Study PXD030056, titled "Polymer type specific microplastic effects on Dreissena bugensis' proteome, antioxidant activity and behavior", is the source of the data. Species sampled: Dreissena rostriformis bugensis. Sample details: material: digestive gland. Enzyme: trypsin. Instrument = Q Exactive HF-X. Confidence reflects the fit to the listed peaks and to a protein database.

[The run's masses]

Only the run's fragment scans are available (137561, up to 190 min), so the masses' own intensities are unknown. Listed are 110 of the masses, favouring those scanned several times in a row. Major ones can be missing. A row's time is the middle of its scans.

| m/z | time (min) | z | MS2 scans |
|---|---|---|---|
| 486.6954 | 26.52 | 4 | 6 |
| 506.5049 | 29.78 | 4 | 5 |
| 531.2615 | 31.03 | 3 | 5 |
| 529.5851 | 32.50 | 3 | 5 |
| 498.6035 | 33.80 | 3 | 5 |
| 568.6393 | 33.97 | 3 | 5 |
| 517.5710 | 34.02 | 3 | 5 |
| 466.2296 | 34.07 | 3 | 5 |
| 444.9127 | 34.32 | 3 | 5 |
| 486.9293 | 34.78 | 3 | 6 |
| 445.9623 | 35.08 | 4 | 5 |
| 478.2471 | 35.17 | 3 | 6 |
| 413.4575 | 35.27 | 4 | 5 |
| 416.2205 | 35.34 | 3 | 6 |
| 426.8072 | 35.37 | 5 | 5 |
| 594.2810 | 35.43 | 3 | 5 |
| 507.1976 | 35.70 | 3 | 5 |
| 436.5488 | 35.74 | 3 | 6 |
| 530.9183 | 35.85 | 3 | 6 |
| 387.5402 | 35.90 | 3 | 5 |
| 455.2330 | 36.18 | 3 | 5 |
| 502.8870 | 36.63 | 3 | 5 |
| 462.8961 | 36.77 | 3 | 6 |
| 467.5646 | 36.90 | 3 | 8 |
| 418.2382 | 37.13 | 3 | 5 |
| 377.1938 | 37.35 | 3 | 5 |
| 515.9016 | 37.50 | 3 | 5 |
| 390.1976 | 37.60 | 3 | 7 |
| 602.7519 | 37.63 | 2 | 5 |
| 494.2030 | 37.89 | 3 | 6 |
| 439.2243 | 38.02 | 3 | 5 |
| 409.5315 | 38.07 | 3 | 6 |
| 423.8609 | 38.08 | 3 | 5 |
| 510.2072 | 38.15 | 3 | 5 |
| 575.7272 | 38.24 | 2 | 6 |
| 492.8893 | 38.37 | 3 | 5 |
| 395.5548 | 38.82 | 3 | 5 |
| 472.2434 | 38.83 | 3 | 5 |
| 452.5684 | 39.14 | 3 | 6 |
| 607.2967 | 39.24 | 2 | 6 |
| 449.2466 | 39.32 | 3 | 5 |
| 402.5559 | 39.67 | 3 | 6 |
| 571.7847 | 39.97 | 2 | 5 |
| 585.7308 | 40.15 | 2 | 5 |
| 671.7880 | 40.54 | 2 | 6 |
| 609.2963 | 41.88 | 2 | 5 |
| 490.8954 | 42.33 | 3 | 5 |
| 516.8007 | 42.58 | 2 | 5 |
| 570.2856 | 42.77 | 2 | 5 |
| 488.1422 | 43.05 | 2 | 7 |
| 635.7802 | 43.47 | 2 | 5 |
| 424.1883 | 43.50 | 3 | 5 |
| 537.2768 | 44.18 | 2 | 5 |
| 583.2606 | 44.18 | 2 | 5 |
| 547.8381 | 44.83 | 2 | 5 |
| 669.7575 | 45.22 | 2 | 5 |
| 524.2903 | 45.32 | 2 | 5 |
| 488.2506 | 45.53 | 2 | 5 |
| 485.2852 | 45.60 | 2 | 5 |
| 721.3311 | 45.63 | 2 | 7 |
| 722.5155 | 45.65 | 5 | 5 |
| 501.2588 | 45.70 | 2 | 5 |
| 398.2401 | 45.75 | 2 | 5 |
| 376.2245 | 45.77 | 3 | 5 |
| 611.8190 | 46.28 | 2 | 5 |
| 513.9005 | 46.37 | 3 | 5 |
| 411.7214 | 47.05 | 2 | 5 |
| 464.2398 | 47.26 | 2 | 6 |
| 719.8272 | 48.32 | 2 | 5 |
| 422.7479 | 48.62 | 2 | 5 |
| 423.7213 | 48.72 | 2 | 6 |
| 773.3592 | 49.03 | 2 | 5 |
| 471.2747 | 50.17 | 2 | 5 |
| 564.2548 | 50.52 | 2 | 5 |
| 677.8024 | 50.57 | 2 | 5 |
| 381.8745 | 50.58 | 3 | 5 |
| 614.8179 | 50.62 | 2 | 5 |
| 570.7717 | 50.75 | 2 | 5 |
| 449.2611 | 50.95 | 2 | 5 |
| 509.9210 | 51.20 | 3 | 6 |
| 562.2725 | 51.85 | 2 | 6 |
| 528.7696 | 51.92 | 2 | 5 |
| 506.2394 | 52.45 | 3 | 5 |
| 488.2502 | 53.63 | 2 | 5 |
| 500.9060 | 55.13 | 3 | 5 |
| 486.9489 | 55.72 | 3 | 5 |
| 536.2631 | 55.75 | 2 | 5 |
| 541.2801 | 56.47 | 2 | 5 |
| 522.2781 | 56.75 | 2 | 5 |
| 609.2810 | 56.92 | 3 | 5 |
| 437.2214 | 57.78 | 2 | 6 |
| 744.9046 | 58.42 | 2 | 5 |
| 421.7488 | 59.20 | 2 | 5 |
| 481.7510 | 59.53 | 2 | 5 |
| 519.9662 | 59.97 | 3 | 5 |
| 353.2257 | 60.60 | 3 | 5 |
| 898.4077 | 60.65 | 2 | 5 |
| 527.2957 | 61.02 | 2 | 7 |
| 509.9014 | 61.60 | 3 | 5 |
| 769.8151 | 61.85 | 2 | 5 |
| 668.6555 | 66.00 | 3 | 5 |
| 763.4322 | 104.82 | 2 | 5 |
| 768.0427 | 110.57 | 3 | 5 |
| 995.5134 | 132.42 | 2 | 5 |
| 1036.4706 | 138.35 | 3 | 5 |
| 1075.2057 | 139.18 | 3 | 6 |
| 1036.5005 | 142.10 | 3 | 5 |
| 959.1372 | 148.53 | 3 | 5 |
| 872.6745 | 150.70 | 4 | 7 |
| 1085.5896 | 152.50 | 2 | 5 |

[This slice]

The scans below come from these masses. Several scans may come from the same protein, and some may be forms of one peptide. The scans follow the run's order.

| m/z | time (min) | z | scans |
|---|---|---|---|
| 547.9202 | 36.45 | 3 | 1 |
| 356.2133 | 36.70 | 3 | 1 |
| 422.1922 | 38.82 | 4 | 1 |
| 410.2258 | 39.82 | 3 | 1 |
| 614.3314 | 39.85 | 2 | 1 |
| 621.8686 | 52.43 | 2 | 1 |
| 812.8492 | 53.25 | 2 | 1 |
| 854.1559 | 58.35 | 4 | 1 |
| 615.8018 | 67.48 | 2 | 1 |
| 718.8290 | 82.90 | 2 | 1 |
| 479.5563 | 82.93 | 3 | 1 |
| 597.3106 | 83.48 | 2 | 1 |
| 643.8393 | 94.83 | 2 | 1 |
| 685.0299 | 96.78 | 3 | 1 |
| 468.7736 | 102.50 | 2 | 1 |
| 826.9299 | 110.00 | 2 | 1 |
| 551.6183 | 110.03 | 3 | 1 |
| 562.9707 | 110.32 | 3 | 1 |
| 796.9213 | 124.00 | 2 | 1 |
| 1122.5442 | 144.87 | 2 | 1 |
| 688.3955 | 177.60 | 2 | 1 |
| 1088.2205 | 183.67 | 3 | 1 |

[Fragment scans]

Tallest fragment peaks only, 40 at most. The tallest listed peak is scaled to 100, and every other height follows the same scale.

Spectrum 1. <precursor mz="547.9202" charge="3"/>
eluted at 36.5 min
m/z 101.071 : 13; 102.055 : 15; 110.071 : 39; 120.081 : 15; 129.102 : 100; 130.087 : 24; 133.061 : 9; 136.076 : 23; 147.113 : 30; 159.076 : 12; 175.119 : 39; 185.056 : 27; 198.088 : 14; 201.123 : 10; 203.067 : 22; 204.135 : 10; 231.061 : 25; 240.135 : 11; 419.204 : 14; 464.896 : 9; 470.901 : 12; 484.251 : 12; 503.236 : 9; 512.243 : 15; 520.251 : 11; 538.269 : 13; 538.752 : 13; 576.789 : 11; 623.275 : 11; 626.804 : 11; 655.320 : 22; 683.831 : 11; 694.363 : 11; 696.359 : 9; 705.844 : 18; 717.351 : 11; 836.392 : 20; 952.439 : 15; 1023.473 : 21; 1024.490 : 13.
Leading candidate: DDTGTKAEEDRFEK picked at isotope +1
Probability: 99%
Other candidates: none in contention
Source protein: C3H1-type domain-containing protein (DPMN_186541, A0A9D4DMD8, Dreissena polymorpha)
Assigned peaks: {"y1": 147.113, "y5": 694.363, "y7": 952.439, "y8": 1023.473, "y8^2": 512.243, "y10^2": 626.804, "y11^2": 655.320, "y12^2": 705.844, "y12^3": 470.901, "b2": 231.061, "y1-18": 129.102, "y1-17": 130.087, "y8-18^2": 503.236, "a2": 203.067, "int(DRF)": 419.204, "imm. E": 102.055, "imm. F": 120.081}

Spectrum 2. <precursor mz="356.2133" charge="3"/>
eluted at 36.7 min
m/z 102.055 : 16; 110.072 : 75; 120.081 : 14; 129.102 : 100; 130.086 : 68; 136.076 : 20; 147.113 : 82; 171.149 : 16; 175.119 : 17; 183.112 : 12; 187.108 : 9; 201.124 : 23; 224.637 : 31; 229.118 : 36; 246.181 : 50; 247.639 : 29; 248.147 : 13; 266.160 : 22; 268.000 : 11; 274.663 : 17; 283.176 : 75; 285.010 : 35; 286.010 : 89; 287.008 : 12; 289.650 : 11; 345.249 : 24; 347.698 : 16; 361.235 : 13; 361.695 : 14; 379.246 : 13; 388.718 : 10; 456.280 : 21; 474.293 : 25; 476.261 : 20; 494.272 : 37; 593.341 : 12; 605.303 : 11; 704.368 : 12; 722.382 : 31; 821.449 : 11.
Leading candidate: HKLDVEVVK
Probability: 99%
Other candidates: none in contention
Source protein: H15 domain-containing protein (DPMN_181826, A0A9D4I419, Dreissena polymorpha)
Assigned peaks: {"y1": 147.113, "y2": 246.181, "y3": 345.249, "y4": 474.293, "b2": 266.160, "b3": 379.246, "b4": 494.272, "b4^2": 247.639, "b5": 593.341, "b6": 722.382, "b6^2": 361.695, "b7": 821.449, "y1-18": 129.102, "y1-17": 130.086, "y4-18": 456.280, "b2-18": 248.147, "b3-18": 361.235, "b4-18": 476.261, "b6-18": 704.368, "int(LD-28)": 201.124, "int(LD)": 229.118, "imm. E": 102.055, "imm. H": 110.072}

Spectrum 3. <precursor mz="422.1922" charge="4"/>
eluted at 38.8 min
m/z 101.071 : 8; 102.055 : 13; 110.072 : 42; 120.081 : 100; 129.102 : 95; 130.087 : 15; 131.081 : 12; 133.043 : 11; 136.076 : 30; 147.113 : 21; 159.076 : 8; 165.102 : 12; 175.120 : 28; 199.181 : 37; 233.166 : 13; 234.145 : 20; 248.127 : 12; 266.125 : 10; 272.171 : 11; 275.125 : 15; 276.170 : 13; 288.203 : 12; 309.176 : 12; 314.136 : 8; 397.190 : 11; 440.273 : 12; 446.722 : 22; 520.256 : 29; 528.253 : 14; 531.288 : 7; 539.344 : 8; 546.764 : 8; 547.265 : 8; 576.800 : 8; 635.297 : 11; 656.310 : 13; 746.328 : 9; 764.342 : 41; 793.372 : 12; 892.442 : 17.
Leading candidate: FQSAC(cam)DAIHQHSER
Probability: 90%
Other candidates: none in contention
Source protein: Cytochrome P450 (DPMN_093532, A0A9D4R132, Dreissena polymorpha)
Assigned peaks: {"y1": 175.120, "y4": 528.253, "y5": 656.310, "y6": 793.372, "y6^2": 397.190, "y9^2": 546.764, "imm. Q": 101.071, "imm. E": 102.055, "imm. H": 110.072, "imm. F": 120.081, "imm. C(cam)": 133.043, "y9^2 iso1": 547.265}

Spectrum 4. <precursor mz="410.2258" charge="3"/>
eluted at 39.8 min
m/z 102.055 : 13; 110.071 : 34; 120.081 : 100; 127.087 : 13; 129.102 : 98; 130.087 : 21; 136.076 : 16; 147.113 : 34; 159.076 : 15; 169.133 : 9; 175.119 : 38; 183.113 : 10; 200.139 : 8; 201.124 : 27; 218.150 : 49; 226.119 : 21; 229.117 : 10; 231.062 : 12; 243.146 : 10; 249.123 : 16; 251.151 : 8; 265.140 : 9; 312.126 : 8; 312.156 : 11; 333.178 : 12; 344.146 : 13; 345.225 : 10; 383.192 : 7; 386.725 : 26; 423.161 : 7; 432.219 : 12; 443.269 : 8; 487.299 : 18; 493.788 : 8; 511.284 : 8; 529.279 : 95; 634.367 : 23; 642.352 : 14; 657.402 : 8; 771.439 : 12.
Leading candidate: IDDLNKPVDAK picked at isotope +1
Probability: 99%
Other candidates: none in contention
Source protein: C3H1-type domain-containing protein (DPMN_186541, A0A9D4DMD8, Dreissena polymorpha)
Assigned peaks: {"y1": 147.113, "y2": 218.150, "y3": 333.178, "y7": 771.439, "b2": 229.117, "b3": 344.146, "y1-18": 129.102, "y1-17": 130.087, "y2-18": 200.139, "y5-18": 511.284, "a2": 201.124, "int(PVD)": 312.156, "int(PVDA)": 383.192}

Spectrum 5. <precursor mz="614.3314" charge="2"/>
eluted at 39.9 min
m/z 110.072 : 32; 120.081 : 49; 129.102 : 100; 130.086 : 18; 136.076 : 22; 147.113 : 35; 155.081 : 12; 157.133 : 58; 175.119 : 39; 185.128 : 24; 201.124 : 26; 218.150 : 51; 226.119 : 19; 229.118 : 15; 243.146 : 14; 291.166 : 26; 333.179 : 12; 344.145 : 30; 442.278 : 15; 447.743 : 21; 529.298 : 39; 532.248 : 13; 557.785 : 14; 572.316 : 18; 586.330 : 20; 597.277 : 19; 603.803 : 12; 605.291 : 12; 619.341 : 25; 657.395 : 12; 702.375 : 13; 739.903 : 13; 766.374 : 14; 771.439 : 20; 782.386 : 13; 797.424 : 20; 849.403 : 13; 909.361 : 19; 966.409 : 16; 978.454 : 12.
Leading candidate: IDDLNKPVDAK
Probability: 99%
Other candidates: none in contention
Source protein: C3H1-type domain-containing protein (DPMN_186541, A0A9D4DMD8, Dreissena polymorpha)
Assigned peaks: {"y1": 147.113, "y2": 218.150, "y3": 333.179, "y5": 529.298, "y6": 657.395, "y7": 771.439, "y10^2": 557.785, "b2": 229.118, "b3": 344.145, "y1-18": 129.102, "y1-17": 130.086, "a2": 201.124}

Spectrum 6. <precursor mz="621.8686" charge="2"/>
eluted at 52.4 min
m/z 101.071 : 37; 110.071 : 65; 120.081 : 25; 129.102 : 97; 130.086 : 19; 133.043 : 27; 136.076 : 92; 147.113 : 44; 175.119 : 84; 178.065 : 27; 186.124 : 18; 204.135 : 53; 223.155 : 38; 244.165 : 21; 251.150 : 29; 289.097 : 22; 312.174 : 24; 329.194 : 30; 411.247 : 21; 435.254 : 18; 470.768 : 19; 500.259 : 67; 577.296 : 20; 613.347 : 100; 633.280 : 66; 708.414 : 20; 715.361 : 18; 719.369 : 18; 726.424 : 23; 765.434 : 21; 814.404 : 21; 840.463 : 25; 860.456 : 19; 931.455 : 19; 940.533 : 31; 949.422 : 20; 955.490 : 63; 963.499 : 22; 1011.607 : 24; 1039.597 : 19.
Leading candidate: LFRPVQQAVGK
Probability: 90%
Other candidates: none in contention
Source protein: C3H1-type domain-containing protein (DPMN_186541, A0A9D4DMD8, Dreissena polymorpha)
Assigned peaks: {"y1": 147.113, "y2": 204.135, "b7^2": 435.254, "b8": 940.533, "b8^2": 470.768, "b9": 1039.597, "y1-18": 129.102, "y1-17": 130.086, "y2-18": 186.124, "a9": 1011.607, "prec-17^2": 613.347, "imm. Q": 101.071, "imm. F": 120.081}

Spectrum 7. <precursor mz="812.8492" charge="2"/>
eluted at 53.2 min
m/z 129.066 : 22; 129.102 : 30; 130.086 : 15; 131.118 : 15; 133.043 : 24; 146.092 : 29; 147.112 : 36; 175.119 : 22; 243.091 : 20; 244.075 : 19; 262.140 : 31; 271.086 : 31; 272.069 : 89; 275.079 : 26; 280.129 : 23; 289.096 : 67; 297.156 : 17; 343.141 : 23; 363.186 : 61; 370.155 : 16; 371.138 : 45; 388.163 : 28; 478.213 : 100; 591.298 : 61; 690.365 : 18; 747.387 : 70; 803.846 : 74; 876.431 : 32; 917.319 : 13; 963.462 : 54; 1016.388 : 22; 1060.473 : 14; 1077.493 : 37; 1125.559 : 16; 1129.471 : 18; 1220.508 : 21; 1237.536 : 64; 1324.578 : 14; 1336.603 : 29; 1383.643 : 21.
Leading candidate: QC(cam)VC(cam)NSEGVIDTDK
Probability: 99%
Other candidates: none in contention
Source protein: Uncharacterized protein (DPMN_181516, A0A9D4DGD6, Dreissena polymorpha)
Assigned peaks: {"y1": 147.112, "y2": 262.140, "y3": 363.186, "y4": 478.213, "y5": 591.298, "y6": 690.365, "y7": 747.387, "y8": 876.431, "y9": 963.462, "y11": 1237.536, "y12": 1336.603, "b2": 289.096, "b3": 388.163, "y1-18": 129.102, "y1-17": 130.086, "y10-17": 1060.473, "y11-17": 1220.508, "b2-18": 271.086, "b2-17": 272.069, "b3-18": 370.155, "b3-17": 371.138, "b8-18": 917.319, "b9-18": 1016.388, "b10-18": 1129.471, "prec-18^2": 803.846, "int(C(cam)N)": 275.079, "imm. C(cam)": 133.043}

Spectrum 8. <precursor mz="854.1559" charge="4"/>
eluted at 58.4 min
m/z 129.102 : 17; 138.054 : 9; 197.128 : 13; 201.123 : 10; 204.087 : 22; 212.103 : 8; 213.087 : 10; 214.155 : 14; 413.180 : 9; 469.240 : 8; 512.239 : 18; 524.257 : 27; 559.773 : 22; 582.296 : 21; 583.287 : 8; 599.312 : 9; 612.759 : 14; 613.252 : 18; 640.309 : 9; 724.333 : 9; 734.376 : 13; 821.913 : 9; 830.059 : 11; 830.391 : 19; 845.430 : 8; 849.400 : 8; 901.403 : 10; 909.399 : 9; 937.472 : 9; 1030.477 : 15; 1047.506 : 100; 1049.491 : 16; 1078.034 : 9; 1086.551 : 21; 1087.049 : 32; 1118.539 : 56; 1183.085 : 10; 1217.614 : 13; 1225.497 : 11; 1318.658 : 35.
Leading candidate: QIKDNPDDDNSPSNNVQTITVAPTDNSSGNKK
Probability: 90%
Other candidates: none in contention
Source protein: Ras-related protein Rab-11A (DPMN_038394, A0A9D4MGM6, Dreissena polymorpha)
Assigned peaks: {"y7": 734.376, "y8": 849.400, "y10": 1047.506, "y10^2": 524.257, "y11": 1118.539, "y11^2": 559.773, "y12": 1217.614, "y13": 1318.658, "y18^2": 937.472, "y21^2": 1086.551, "y24^3": 830.059, "b5": 599.312, "y1-18": 129.102, "y10-17": 1030.477, "y16-18^2": 821.913, "y21-17^2": 1078.034, "b5-17": 582.296, "b8-17": 909.399, "b11-17": 1225.497, "b11-18^2": 612.759, "b11-17^2": 613.252, "a2": 214.155, "int(TV)": 201.123, "int(NP)": 212.103, "int(PD)": 213.087, "y24^3 iso1": 830.391, "y21^2 iso1": 1087.049}

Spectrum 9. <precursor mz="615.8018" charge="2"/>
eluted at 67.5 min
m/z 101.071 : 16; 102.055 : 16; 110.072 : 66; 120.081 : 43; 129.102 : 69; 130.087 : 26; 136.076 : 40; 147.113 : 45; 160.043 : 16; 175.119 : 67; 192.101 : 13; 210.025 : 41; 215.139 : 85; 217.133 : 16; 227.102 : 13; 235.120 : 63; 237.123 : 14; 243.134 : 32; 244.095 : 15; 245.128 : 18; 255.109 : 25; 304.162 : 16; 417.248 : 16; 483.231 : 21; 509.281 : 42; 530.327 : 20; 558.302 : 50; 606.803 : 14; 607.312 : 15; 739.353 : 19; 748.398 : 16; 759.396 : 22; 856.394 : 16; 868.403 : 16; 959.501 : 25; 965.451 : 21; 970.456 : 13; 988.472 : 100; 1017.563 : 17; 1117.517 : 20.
Leading candidate: LEGGDNDLLER
Probability: 99%
Other candidates: none in contention
Source protein: Adenylosuccinate lyase (DPMN_026088, A0A9D4LRW3, Dreissena polymorpha)
Assigned peaks: {"y1": 175.119, "y2": 304.162, "y3": 417.248, "y4": 530.327, "y6": 759.396, "y9": 988.472, "y10": 1117.517, "b2": 243.134, "y9-18": 970.456, "a2": 215.139, "prec-18^2": 606.803, "int(EGG)": 244.095, "imm. E": 102.055}

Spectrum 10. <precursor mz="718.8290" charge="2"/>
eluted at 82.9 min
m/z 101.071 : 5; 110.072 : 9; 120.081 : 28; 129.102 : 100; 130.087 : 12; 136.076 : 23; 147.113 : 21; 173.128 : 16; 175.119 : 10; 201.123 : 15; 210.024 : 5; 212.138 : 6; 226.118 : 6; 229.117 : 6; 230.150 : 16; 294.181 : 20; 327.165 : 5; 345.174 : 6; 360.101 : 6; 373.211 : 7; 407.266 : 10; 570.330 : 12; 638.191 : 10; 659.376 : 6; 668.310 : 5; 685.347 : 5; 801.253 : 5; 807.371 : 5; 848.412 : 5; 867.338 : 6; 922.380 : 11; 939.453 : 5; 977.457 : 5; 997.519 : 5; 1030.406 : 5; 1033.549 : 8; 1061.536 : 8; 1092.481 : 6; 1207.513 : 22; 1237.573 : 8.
Leading candidate: TKDDEYDYLFK
Probability: 99%
Other candidates: none in contention
Source protein: Ras-related protein Rab-11A (DPMN_038394, A0A9D4MGM6, Dreissena polymorpha)
Assigned peaks: {"y1": 147.113, "y2": 294.181, "y3": 407.266, "y4": 570.330, "y5": 685.347, "y6": 848.412, "y7": 977.457, "y8": 1092.481, "y9": 1207.513, "y10^2": 668.310, "b2": 230.150, "b3": 345.174, "b7": 867.338, "b8": 1030.406, "y1-18": 129.102, "y1-17": 130.087, "b2-18": 212.138, "b3-18": 327.165, "int(DDE)": 360.101, "imm. F": 120.081, "imm. Y": 136.076}

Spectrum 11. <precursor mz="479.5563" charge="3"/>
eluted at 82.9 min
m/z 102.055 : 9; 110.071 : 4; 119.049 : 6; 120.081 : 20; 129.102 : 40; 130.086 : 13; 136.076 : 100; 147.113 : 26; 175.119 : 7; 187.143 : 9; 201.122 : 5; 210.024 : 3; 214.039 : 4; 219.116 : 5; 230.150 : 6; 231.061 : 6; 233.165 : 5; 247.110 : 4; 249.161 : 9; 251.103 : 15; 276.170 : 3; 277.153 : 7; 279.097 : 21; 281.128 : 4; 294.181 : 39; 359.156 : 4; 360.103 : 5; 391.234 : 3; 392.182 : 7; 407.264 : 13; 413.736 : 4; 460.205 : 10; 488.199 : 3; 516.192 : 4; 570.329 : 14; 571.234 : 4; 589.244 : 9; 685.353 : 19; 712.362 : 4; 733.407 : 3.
The same neutral mass as scan 10, in a different charge state and at about the same time. The peaks in common include that scan's b2, y1, y2, y3, y4 and y5.
Leading candidate: TKDDEYDYLFK
Probability: 99%
Other candidates: none in contention
Source protein: Ras-related protein Rab-11A (DPMN_038394, A0A9D4MGM6, Dreissena polymorpha)
Assigned peaks: {"y1": 147.113, "y2": 294.181, "y3": 407.264, "y4": 570.329, "y5": 685.353, "b2": 230.150, "b4": 460.205, "b5": 589.244, "y1-18": 129.102, "y1-17": 130.086, "y2-18": 276.170, "y2-17": 277.153, "b5-18": 571.234, "int(DD)": 231.061, "int(YD-28)": 251.103, "int(YD)": 279.097, "int(KDD)": 359.156, "int(DDE)": 360.103, "int(DYL)": 392.182, "int(KDDE)": 488.199, "imm. E": 102.055, "imm. F": 120.081, "imm. Y": 136.076}

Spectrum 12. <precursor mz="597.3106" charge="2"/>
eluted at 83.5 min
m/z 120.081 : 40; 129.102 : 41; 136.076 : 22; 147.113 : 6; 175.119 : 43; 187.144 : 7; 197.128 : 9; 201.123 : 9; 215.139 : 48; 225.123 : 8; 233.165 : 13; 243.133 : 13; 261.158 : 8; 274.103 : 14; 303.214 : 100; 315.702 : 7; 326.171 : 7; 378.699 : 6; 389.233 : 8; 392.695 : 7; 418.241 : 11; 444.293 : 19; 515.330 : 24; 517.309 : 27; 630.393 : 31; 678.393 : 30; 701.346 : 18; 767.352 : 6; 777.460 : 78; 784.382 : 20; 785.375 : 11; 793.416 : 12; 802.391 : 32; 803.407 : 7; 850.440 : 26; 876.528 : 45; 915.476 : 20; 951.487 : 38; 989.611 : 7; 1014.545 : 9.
Leading candidate: ELTGDYAGLVR
Probability: 99%
Other candidates: none in contention
Source protein: Cytochrome P450 (DPMN_093532, A0A9D4R132, Dreissena polymorpha)
Assigned peaks: {"y1": 175.119, "y4": 444.293, "y5": 515.330, "y6": 678.393, "y7": 793.416, "y8": 850.440, "y9": 951.487, "b2": 243.133, "b2-18": 225.123, "b3-18": 326.171, "a2": 215.139, "int(TGD)": 274.103, "imm. Y": 136.076}

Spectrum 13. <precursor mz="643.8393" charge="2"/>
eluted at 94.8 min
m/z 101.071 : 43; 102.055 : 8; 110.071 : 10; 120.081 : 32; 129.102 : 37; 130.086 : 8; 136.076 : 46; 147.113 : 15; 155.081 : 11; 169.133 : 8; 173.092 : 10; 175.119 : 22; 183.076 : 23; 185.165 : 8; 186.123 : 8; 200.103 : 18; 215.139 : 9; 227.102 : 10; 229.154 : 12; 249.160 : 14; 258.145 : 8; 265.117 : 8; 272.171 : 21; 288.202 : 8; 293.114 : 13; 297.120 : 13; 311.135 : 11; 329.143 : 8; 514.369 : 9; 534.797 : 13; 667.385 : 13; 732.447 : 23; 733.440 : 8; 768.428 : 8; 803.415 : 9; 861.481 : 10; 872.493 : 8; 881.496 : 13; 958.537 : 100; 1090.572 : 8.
Leading candidate: EAQPESMLILR
Probability: 99%
Other candidates: none in contention
Source protein: Cytochrome P450 (DPMN_093532, A0A9D4R132, Dreissena polymorpha)
Assigned peaks: {"y1": 175.119, "y2": 288.202, "y4": 514.369, "y6": 732.447, "y7": 861.481, "y8": 958.537, "b3": 329.143, "y9-18^2": 534.797, "b2-18": 183.076, "b3-18": 311.135, "a1": 102.055, "a2": 173.092, "imm. Q": 101.071}

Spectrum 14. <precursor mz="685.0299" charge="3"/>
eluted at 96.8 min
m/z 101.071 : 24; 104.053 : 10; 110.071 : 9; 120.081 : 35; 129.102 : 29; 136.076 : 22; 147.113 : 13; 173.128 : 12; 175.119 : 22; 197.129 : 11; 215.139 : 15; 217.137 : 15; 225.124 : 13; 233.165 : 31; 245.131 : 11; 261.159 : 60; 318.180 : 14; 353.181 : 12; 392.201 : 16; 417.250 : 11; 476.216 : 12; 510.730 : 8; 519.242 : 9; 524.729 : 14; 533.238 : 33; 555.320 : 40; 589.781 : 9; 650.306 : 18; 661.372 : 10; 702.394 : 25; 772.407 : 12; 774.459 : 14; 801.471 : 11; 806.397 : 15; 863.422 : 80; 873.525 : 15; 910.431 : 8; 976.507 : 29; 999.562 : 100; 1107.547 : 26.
Leading candidate: ELRDHADNNIVIMLVGNK picked at isotope +2
Probability: 99%
Other candidates: none in contention
Source protein: Ras-related protein Rab-11A (DPMN_038394, A0A9D4MGM6, Dreissena polymorpha)
Assigned peaks: {"y1": 147.113, "y2": 261.159, "y3": 318.180, "y4": 417.250, "y6": 661.372, "y7": 774.459, "y8": 873.525, "b8^2": 476.216, "b9^2": 533.238, "b10^2": 589.781, "y1-18": 129.102, "b2-18": 225.124, "b9-17^2": 524.729, "a2": 215.139, "imm. M": 104.053, "imm. H": 110.071}

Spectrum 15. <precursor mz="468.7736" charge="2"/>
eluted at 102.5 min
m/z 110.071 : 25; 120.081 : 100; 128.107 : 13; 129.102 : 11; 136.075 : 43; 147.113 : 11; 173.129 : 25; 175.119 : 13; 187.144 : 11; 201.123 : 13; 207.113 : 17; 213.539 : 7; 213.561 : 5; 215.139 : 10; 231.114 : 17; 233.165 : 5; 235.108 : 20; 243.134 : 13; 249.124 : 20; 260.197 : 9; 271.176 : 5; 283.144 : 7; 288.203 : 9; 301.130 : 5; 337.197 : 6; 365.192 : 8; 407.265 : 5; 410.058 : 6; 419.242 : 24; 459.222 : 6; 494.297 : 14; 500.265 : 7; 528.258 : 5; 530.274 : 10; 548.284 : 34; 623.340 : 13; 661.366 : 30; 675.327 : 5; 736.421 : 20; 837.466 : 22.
Leading candidate: VTLESFLK
Probability: 99%
Other candidates: none in contention
Source protein: C3H1-type domain-containing protein (DPMN_186541, A0A9D4DMD8, Dreissena polymorpha)
Assigned peaks: {"y1": 147.113, "y2": 260.197, "y3": 407.265, "y4": 494.297, "y5": 623.340, "y6": 736.421, "y7": 837.466, "y7^2": 419.242, "b2": 201.123, "y1-18": 129.102, "a2": 173.129, "int(TL-28)": 187.144, "int(SF-28)": 207.113, "int(TL)": 215.139, "int(SF)": 235.108, "int(LE)": 243.134, "imm. F": 120.081}

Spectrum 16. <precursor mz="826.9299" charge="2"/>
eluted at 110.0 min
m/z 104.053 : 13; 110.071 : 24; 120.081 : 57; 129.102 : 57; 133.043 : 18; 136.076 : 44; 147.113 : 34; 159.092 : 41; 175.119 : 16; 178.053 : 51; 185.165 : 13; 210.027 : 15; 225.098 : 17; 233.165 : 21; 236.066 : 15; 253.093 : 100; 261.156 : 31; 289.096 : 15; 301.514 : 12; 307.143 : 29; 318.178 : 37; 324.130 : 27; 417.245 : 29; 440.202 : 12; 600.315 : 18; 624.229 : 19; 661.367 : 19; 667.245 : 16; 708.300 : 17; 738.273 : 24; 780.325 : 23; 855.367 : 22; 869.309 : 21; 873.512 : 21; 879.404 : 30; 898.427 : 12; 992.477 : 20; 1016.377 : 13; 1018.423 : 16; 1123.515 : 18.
Leading candidate: DHADNNIVIMLVGNK
Probability: 90%
Other candidates: none in contention
Source protein: Ras-related protein Rab-11A (DPMN_038394, A0A9D4MGM6, Dreissena polymorpha)
Assigned peaks: {"y1": 147.113, "y2": 261.156, "y3": 318.178, "y4": 417.245, "y6": 661.367, "y8": 873.512, "b2": 253.093, "b3": 324.130, "b6": 667.245, "b7": 780.325, "b8": 879.404, "b8^2": 440.202, "b9": 992.477, "b10": 1123.515, "y1-18": 129.102, "a2": 225.098, "imm. M": 104.053, "imm. H": 110.071}

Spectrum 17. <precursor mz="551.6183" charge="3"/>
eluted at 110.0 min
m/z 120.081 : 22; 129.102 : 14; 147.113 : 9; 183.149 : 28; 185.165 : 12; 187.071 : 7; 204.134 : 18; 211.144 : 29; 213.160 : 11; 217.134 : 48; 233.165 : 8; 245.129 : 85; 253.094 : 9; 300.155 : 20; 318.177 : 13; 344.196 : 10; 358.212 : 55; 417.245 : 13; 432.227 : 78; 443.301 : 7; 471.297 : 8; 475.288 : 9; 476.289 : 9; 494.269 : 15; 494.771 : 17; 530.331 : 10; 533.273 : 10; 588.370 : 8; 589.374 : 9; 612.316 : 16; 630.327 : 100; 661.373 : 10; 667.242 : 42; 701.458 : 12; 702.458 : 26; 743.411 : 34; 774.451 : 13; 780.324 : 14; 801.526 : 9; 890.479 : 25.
The same neutral mass as scan 16, in a different charge state and at about the same time. Recurring here: scan 16's b2, b6, b7, y1, y3, y4 and y6.
Leading candidate: DHADNNIVIMLVGNK
Probability: 90%
Other candidates: none in contention
Source protein: Ras-related protein Rab-11A (DPMN_038394, A0A9D4MGM6, Dreissena polymorpha)
Assigned peaks: {"y1": 147.113, "y3": 318.177, "y4": 417.245, "y5": 530.331, "y6": 661.373, "y7": 774.451, "b2": 253.094, "b6": 667.242, "b7": 780.324, "y1-18": 129.102}
Apparently also in the isolation window: LPFLPTPMGK (2+), giving y2 204.134, b2 211.144, b3 358.212, y4 432.227, b4 471.297, y5 533.273, y6 630.327, y7 743.411, y8 890.479

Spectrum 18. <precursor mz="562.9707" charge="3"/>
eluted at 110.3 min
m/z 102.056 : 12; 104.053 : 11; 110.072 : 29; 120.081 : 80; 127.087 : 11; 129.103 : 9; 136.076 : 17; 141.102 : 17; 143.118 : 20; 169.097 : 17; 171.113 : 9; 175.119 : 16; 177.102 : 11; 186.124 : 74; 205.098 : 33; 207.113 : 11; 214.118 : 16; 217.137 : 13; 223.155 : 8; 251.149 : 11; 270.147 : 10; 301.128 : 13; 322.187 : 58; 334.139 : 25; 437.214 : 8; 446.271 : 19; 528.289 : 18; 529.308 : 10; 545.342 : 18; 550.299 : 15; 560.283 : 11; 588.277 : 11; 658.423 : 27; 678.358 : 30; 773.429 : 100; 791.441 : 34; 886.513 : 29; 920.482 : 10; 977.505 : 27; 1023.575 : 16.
Leading candidate: NVSSIYHLPFSIGPR
Probability: 90%
Other candidates: none in contention
Source protein: Cytochrome P450 (DPMN_093532, A0A9D4R132, Dreissena polymorpha)
Assigned peaks: {"y1": 175.119, "y5": 529.308, "y7": 773.429, "y8": 886.513, "y9": 1023.575, "b2": 214.118, "a2": 186.124, "int(IG-28)": 143.118, "int(IG)": 171.113, "int(HL-28)": 223.155, "int(HL)": 251.149, "int(YH)": 301.128, "imm. H": 110.072, "imm. F": 120.081, "imm. Y": 136.076}

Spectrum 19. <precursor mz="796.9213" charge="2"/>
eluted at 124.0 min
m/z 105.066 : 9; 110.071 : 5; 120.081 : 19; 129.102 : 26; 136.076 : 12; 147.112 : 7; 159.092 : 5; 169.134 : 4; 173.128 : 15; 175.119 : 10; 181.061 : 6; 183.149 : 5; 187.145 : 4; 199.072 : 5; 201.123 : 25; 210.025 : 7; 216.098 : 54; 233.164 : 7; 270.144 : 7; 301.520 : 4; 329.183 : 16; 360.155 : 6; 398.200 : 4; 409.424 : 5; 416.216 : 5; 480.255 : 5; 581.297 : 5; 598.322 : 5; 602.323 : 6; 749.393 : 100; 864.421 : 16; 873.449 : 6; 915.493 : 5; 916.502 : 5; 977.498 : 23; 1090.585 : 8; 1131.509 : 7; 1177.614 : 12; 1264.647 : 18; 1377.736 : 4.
Leading candidate: SQLSSILDPATFTGR
Probability: 99%
Other candidates: none in contention
Source protein: Adenylosuccinate lyase (DPMN_026088, A0A9D4LRW3, Dreissena polymorpha)
Assigned peaks: {"y1": 175.119, "y4": 480.255, "y5": 581.297, "y7": 749.393, "y8": 864.421, "y9": 977.498, "y10": 1090.585, "y11": 1177.614, "y12": 1264.647, "y13": 1377.736, "b2": 216.098, "b3": 329.183, "b4": 416.216, "b2-17": 199.072, "b4-18": 398.200, "b6-18": 598.322, "int(LS-28)": 173.128, "int(LS)": 201.123, "int(PAT)": 270.144, "imm. F": 120.081}

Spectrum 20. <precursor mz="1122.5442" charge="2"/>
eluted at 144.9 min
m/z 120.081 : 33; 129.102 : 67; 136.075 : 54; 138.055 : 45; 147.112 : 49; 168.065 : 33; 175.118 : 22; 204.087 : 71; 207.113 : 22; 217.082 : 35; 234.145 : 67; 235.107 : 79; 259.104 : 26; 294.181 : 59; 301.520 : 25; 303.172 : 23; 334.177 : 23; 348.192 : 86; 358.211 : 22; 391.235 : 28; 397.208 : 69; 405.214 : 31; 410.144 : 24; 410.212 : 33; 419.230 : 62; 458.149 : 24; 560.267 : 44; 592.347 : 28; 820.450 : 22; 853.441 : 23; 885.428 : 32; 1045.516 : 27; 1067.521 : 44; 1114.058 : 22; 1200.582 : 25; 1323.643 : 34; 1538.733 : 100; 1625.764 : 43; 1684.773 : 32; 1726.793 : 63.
Leading candidate: no reliable match

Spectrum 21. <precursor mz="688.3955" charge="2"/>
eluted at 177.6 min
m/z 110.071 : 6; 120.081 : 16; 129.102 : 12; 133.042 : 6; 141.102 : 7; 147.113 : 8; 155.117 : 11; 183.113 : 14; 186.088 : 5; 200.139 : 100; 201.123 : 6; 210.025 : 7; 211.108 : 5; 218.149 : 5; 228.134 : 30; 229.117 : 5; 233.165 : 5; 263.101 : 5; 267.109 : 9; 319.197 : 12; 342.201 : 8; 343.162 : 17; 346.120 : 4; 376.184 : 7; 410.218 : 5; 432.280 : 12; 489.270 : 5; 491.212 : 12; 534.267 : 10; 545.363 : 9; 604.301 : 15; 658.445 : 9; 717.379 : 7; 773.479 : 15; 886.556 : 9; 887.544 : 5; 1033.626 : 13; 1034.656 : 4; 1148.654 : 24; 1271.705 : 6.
Leading candidate: NIDFLDILLTAK
Probability: 99%
Other candidates: none in contention
Source protein: Cytochrome P450 (DPMN_093532, A0A9D4R132, Dreissena polymorpha)
Assigned peaks: {"y1": 147.113, "y2": 218.149, "y3": 319.197, "y4": 432.280, "y5": 545.363, "y6": 658.445, "y7": 773.479, "y8": 886.556, "y9": 1033.626, "y10": 1148.654, "b2": 228.134, "b3": 343.162, "y1-18": 129.102, "y2-17": 201.123, "b2-17": 211.108, "a2": 200.139, "int(ID)": 229.117, "int(DF)": 263.101, "int(LDI)": 342.201, "int(IDF)": 376.184, "int(IDFL)": 489.270, "int(DFLD)": 491.212, "imm. F": 120.081}

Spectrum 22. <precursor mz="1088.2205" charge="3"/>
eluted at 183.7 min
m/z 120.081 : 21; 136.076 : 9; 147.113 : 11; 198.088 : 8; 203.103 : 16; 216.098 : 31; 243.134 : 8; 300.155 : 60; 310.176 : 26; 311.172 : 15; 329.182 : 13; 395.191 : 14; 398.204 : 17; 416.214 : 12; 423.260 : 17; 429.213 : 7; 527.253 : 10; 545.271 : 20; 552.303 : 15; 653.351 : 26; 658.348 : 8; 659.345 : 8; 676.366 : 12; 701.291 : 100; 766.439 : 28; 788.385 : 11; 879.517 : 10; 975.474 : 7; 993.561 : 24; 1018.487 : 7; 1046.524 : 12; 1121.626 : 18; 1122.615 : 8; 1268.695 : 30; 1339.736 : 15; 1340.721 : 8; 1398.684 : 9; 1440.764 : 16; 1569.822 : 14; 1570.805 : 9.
Leading candidate: NTLSFIETSALDSTNVETAFQNILTEIYK
Probability: 99%
Other candidates: none in contention
Source protein: Ras-related protein Rab-11A (DPMN_038394, A0A9D4MGM6, Dreissena polymorpha)
Assigned peaks: {"y1": 147.113, "y2": 310.176, "y3": 423.260, "y4": 552.303, "y5": 653.351, "y6": 766.439, "y7": 879.517, "y8": 993.561, "y9": 1121.626, "y10": 1268.695, "y11": 1339.736, "y12": 1440.764, "y13": 1569.822, "b2": 216.098, "b3": 329.182, "b4": 416.214, "b6": 676.366, "b2-18": 198.088, "b3-18": 311.172, "b4-18": 398.204, "b5-18": 545.271, "b6-17": 659.345, "b7-17": 788.385, "b9-18": 975.474, "b10-18": 1046.524, "int(IE)": 243.134, "int(ALD)": 300.155, "imm. F": 120.081, "imm. Y": 136.076}

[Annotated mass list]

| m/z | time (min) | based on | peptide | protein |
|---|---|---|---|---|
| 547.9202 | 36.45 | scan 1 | DDTGTKAEEDRFEK picked at isotope +1 | C3H1-type domain-containing protein (A0A9D4DMD8) |
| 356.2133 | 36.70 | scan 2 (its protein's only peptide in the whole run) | HKLDVEVVK | H15 domain-containing protein (A0A9D4I419) (rests on one peptide) |
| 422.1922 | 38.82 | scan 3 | FQSAC(cam)DAIHQHSER | Cytochrome P450 (A0A9D4R132) |
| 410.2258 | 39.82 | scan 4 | IDDLNKPVDAK picked at isotope +1 | C3H1-type domain-containing protein (A0A9D4DMD8) |
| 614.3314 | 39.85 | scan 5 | IDDLNKPVDAK | C3H1-type domain-containing protein (A0A9D4DMD8) |
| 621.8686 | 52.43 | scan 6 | LFRPVQQAVGK | C3H1-type domain-containing protein (A0A9D4DMD8) |
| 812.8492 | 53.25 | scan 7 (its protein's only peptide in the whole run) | QC(cam)VC(cam)NSEGVIDTDK | Uncharacterized protein (A0A9D4DGD6) (rests on one peptide) |
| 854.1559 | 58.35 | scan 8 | QIKDNPDDDNSPSNNVQTITVAPTDNSSGNKK | Ras-related protein Rab-11A (A0A9D4MGM6) |
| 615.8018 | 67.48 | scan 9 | LEGGDNDLLER | Adenylosuccinate lyase (A0A9D4LRW3) |
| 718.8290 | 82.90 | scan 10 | TKDDEYDYLFK | Ras-related protein Rab-11A (A0A9D4MGM6) |
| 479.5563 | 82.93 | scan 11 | TKDDEYDYLFK | Ras-related protein Rab-11A (A0A9D4MGM6) |
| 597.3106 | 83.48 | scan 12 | ELTGDYAGLVR | Cytochrome P450 (A0A9D4R132) |
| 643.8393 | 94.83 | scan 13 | EAQPESMLILR | Cytochrome P450 (A0A9D4R132) |
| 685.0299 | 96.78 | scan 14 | ELRDHADNNIVIMLVGNK picked at isotope +2 | Ras-related protein Rab-11A (A0A9D4MGM6) |
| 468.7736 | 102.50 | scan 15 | VTLESFLK | C3H1-type domain-containing protein (A0A9D4DMD8) |
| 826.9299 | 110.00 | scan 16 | DHADNNIVIMLVGNK | Ras-related protein Rab-11A (A0A9D4MGM6) |
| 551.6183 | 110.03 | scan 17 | DHADNNIVIMLVGNK | Ras-related protein Rab-11A (A0A9D4MGM6) |
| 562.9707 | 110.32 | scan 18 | NVSSIYHLPFSIGPR | Cytochrome P450 (A0A9D4R132) |
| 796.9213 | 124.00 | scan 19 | SQLSSILDPATFTGR | Adenylosuccinate lyase (A0A9D4LRW3) |
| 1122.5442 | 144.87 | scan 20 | no label | - |
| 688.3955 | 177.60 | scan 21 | NIDFLDILLTAK | Cytochrome P450 (A0A9D4R132) |
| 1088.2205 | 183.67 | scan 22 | NTLSFIETSALDSTNVETAFQNILTEIYK | Ras-related protein Rab-11A (A0A9D4MGM6) |

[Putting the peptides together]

- Scans 1, 4, 5, 6 and 15: 4 peptides of C3H1-type domain-containing protein (DPMN_186541, A0A9D4DMD8, Dreissena polymorpha). These scans cover residues 59-69, 82-92, 243-250 and 336-349 of its 439 residues.
- Scans 3, 12, 13, 18 and 21: 5 peptides of Cytochrome P450 (DPMN_093532, A0A9D4R132, Dreissena polymorpha). These scans cover residues 55-65, 241-254, 272-283, 425-439 and 471-481 of its 493 residues.
- Scans 8, 10, 11, 14, 16, 17 and 22: 5 peptides of Ras-related protein Rab-11A (DPMN_038394, A0A9D4MGM6, Dreissena polymorpha). These scans cover residues 3-13, 108-125, 146-174 and 180-211 of its 216 residues.
- Scans 9 and 19: 2 peptides of Adenylosuccinate lyase (DPMN_026088, A0A9D4LRW3, Dreissena polymorpha). These scans cover residues 456-466 and 478-492 of its 524 residues.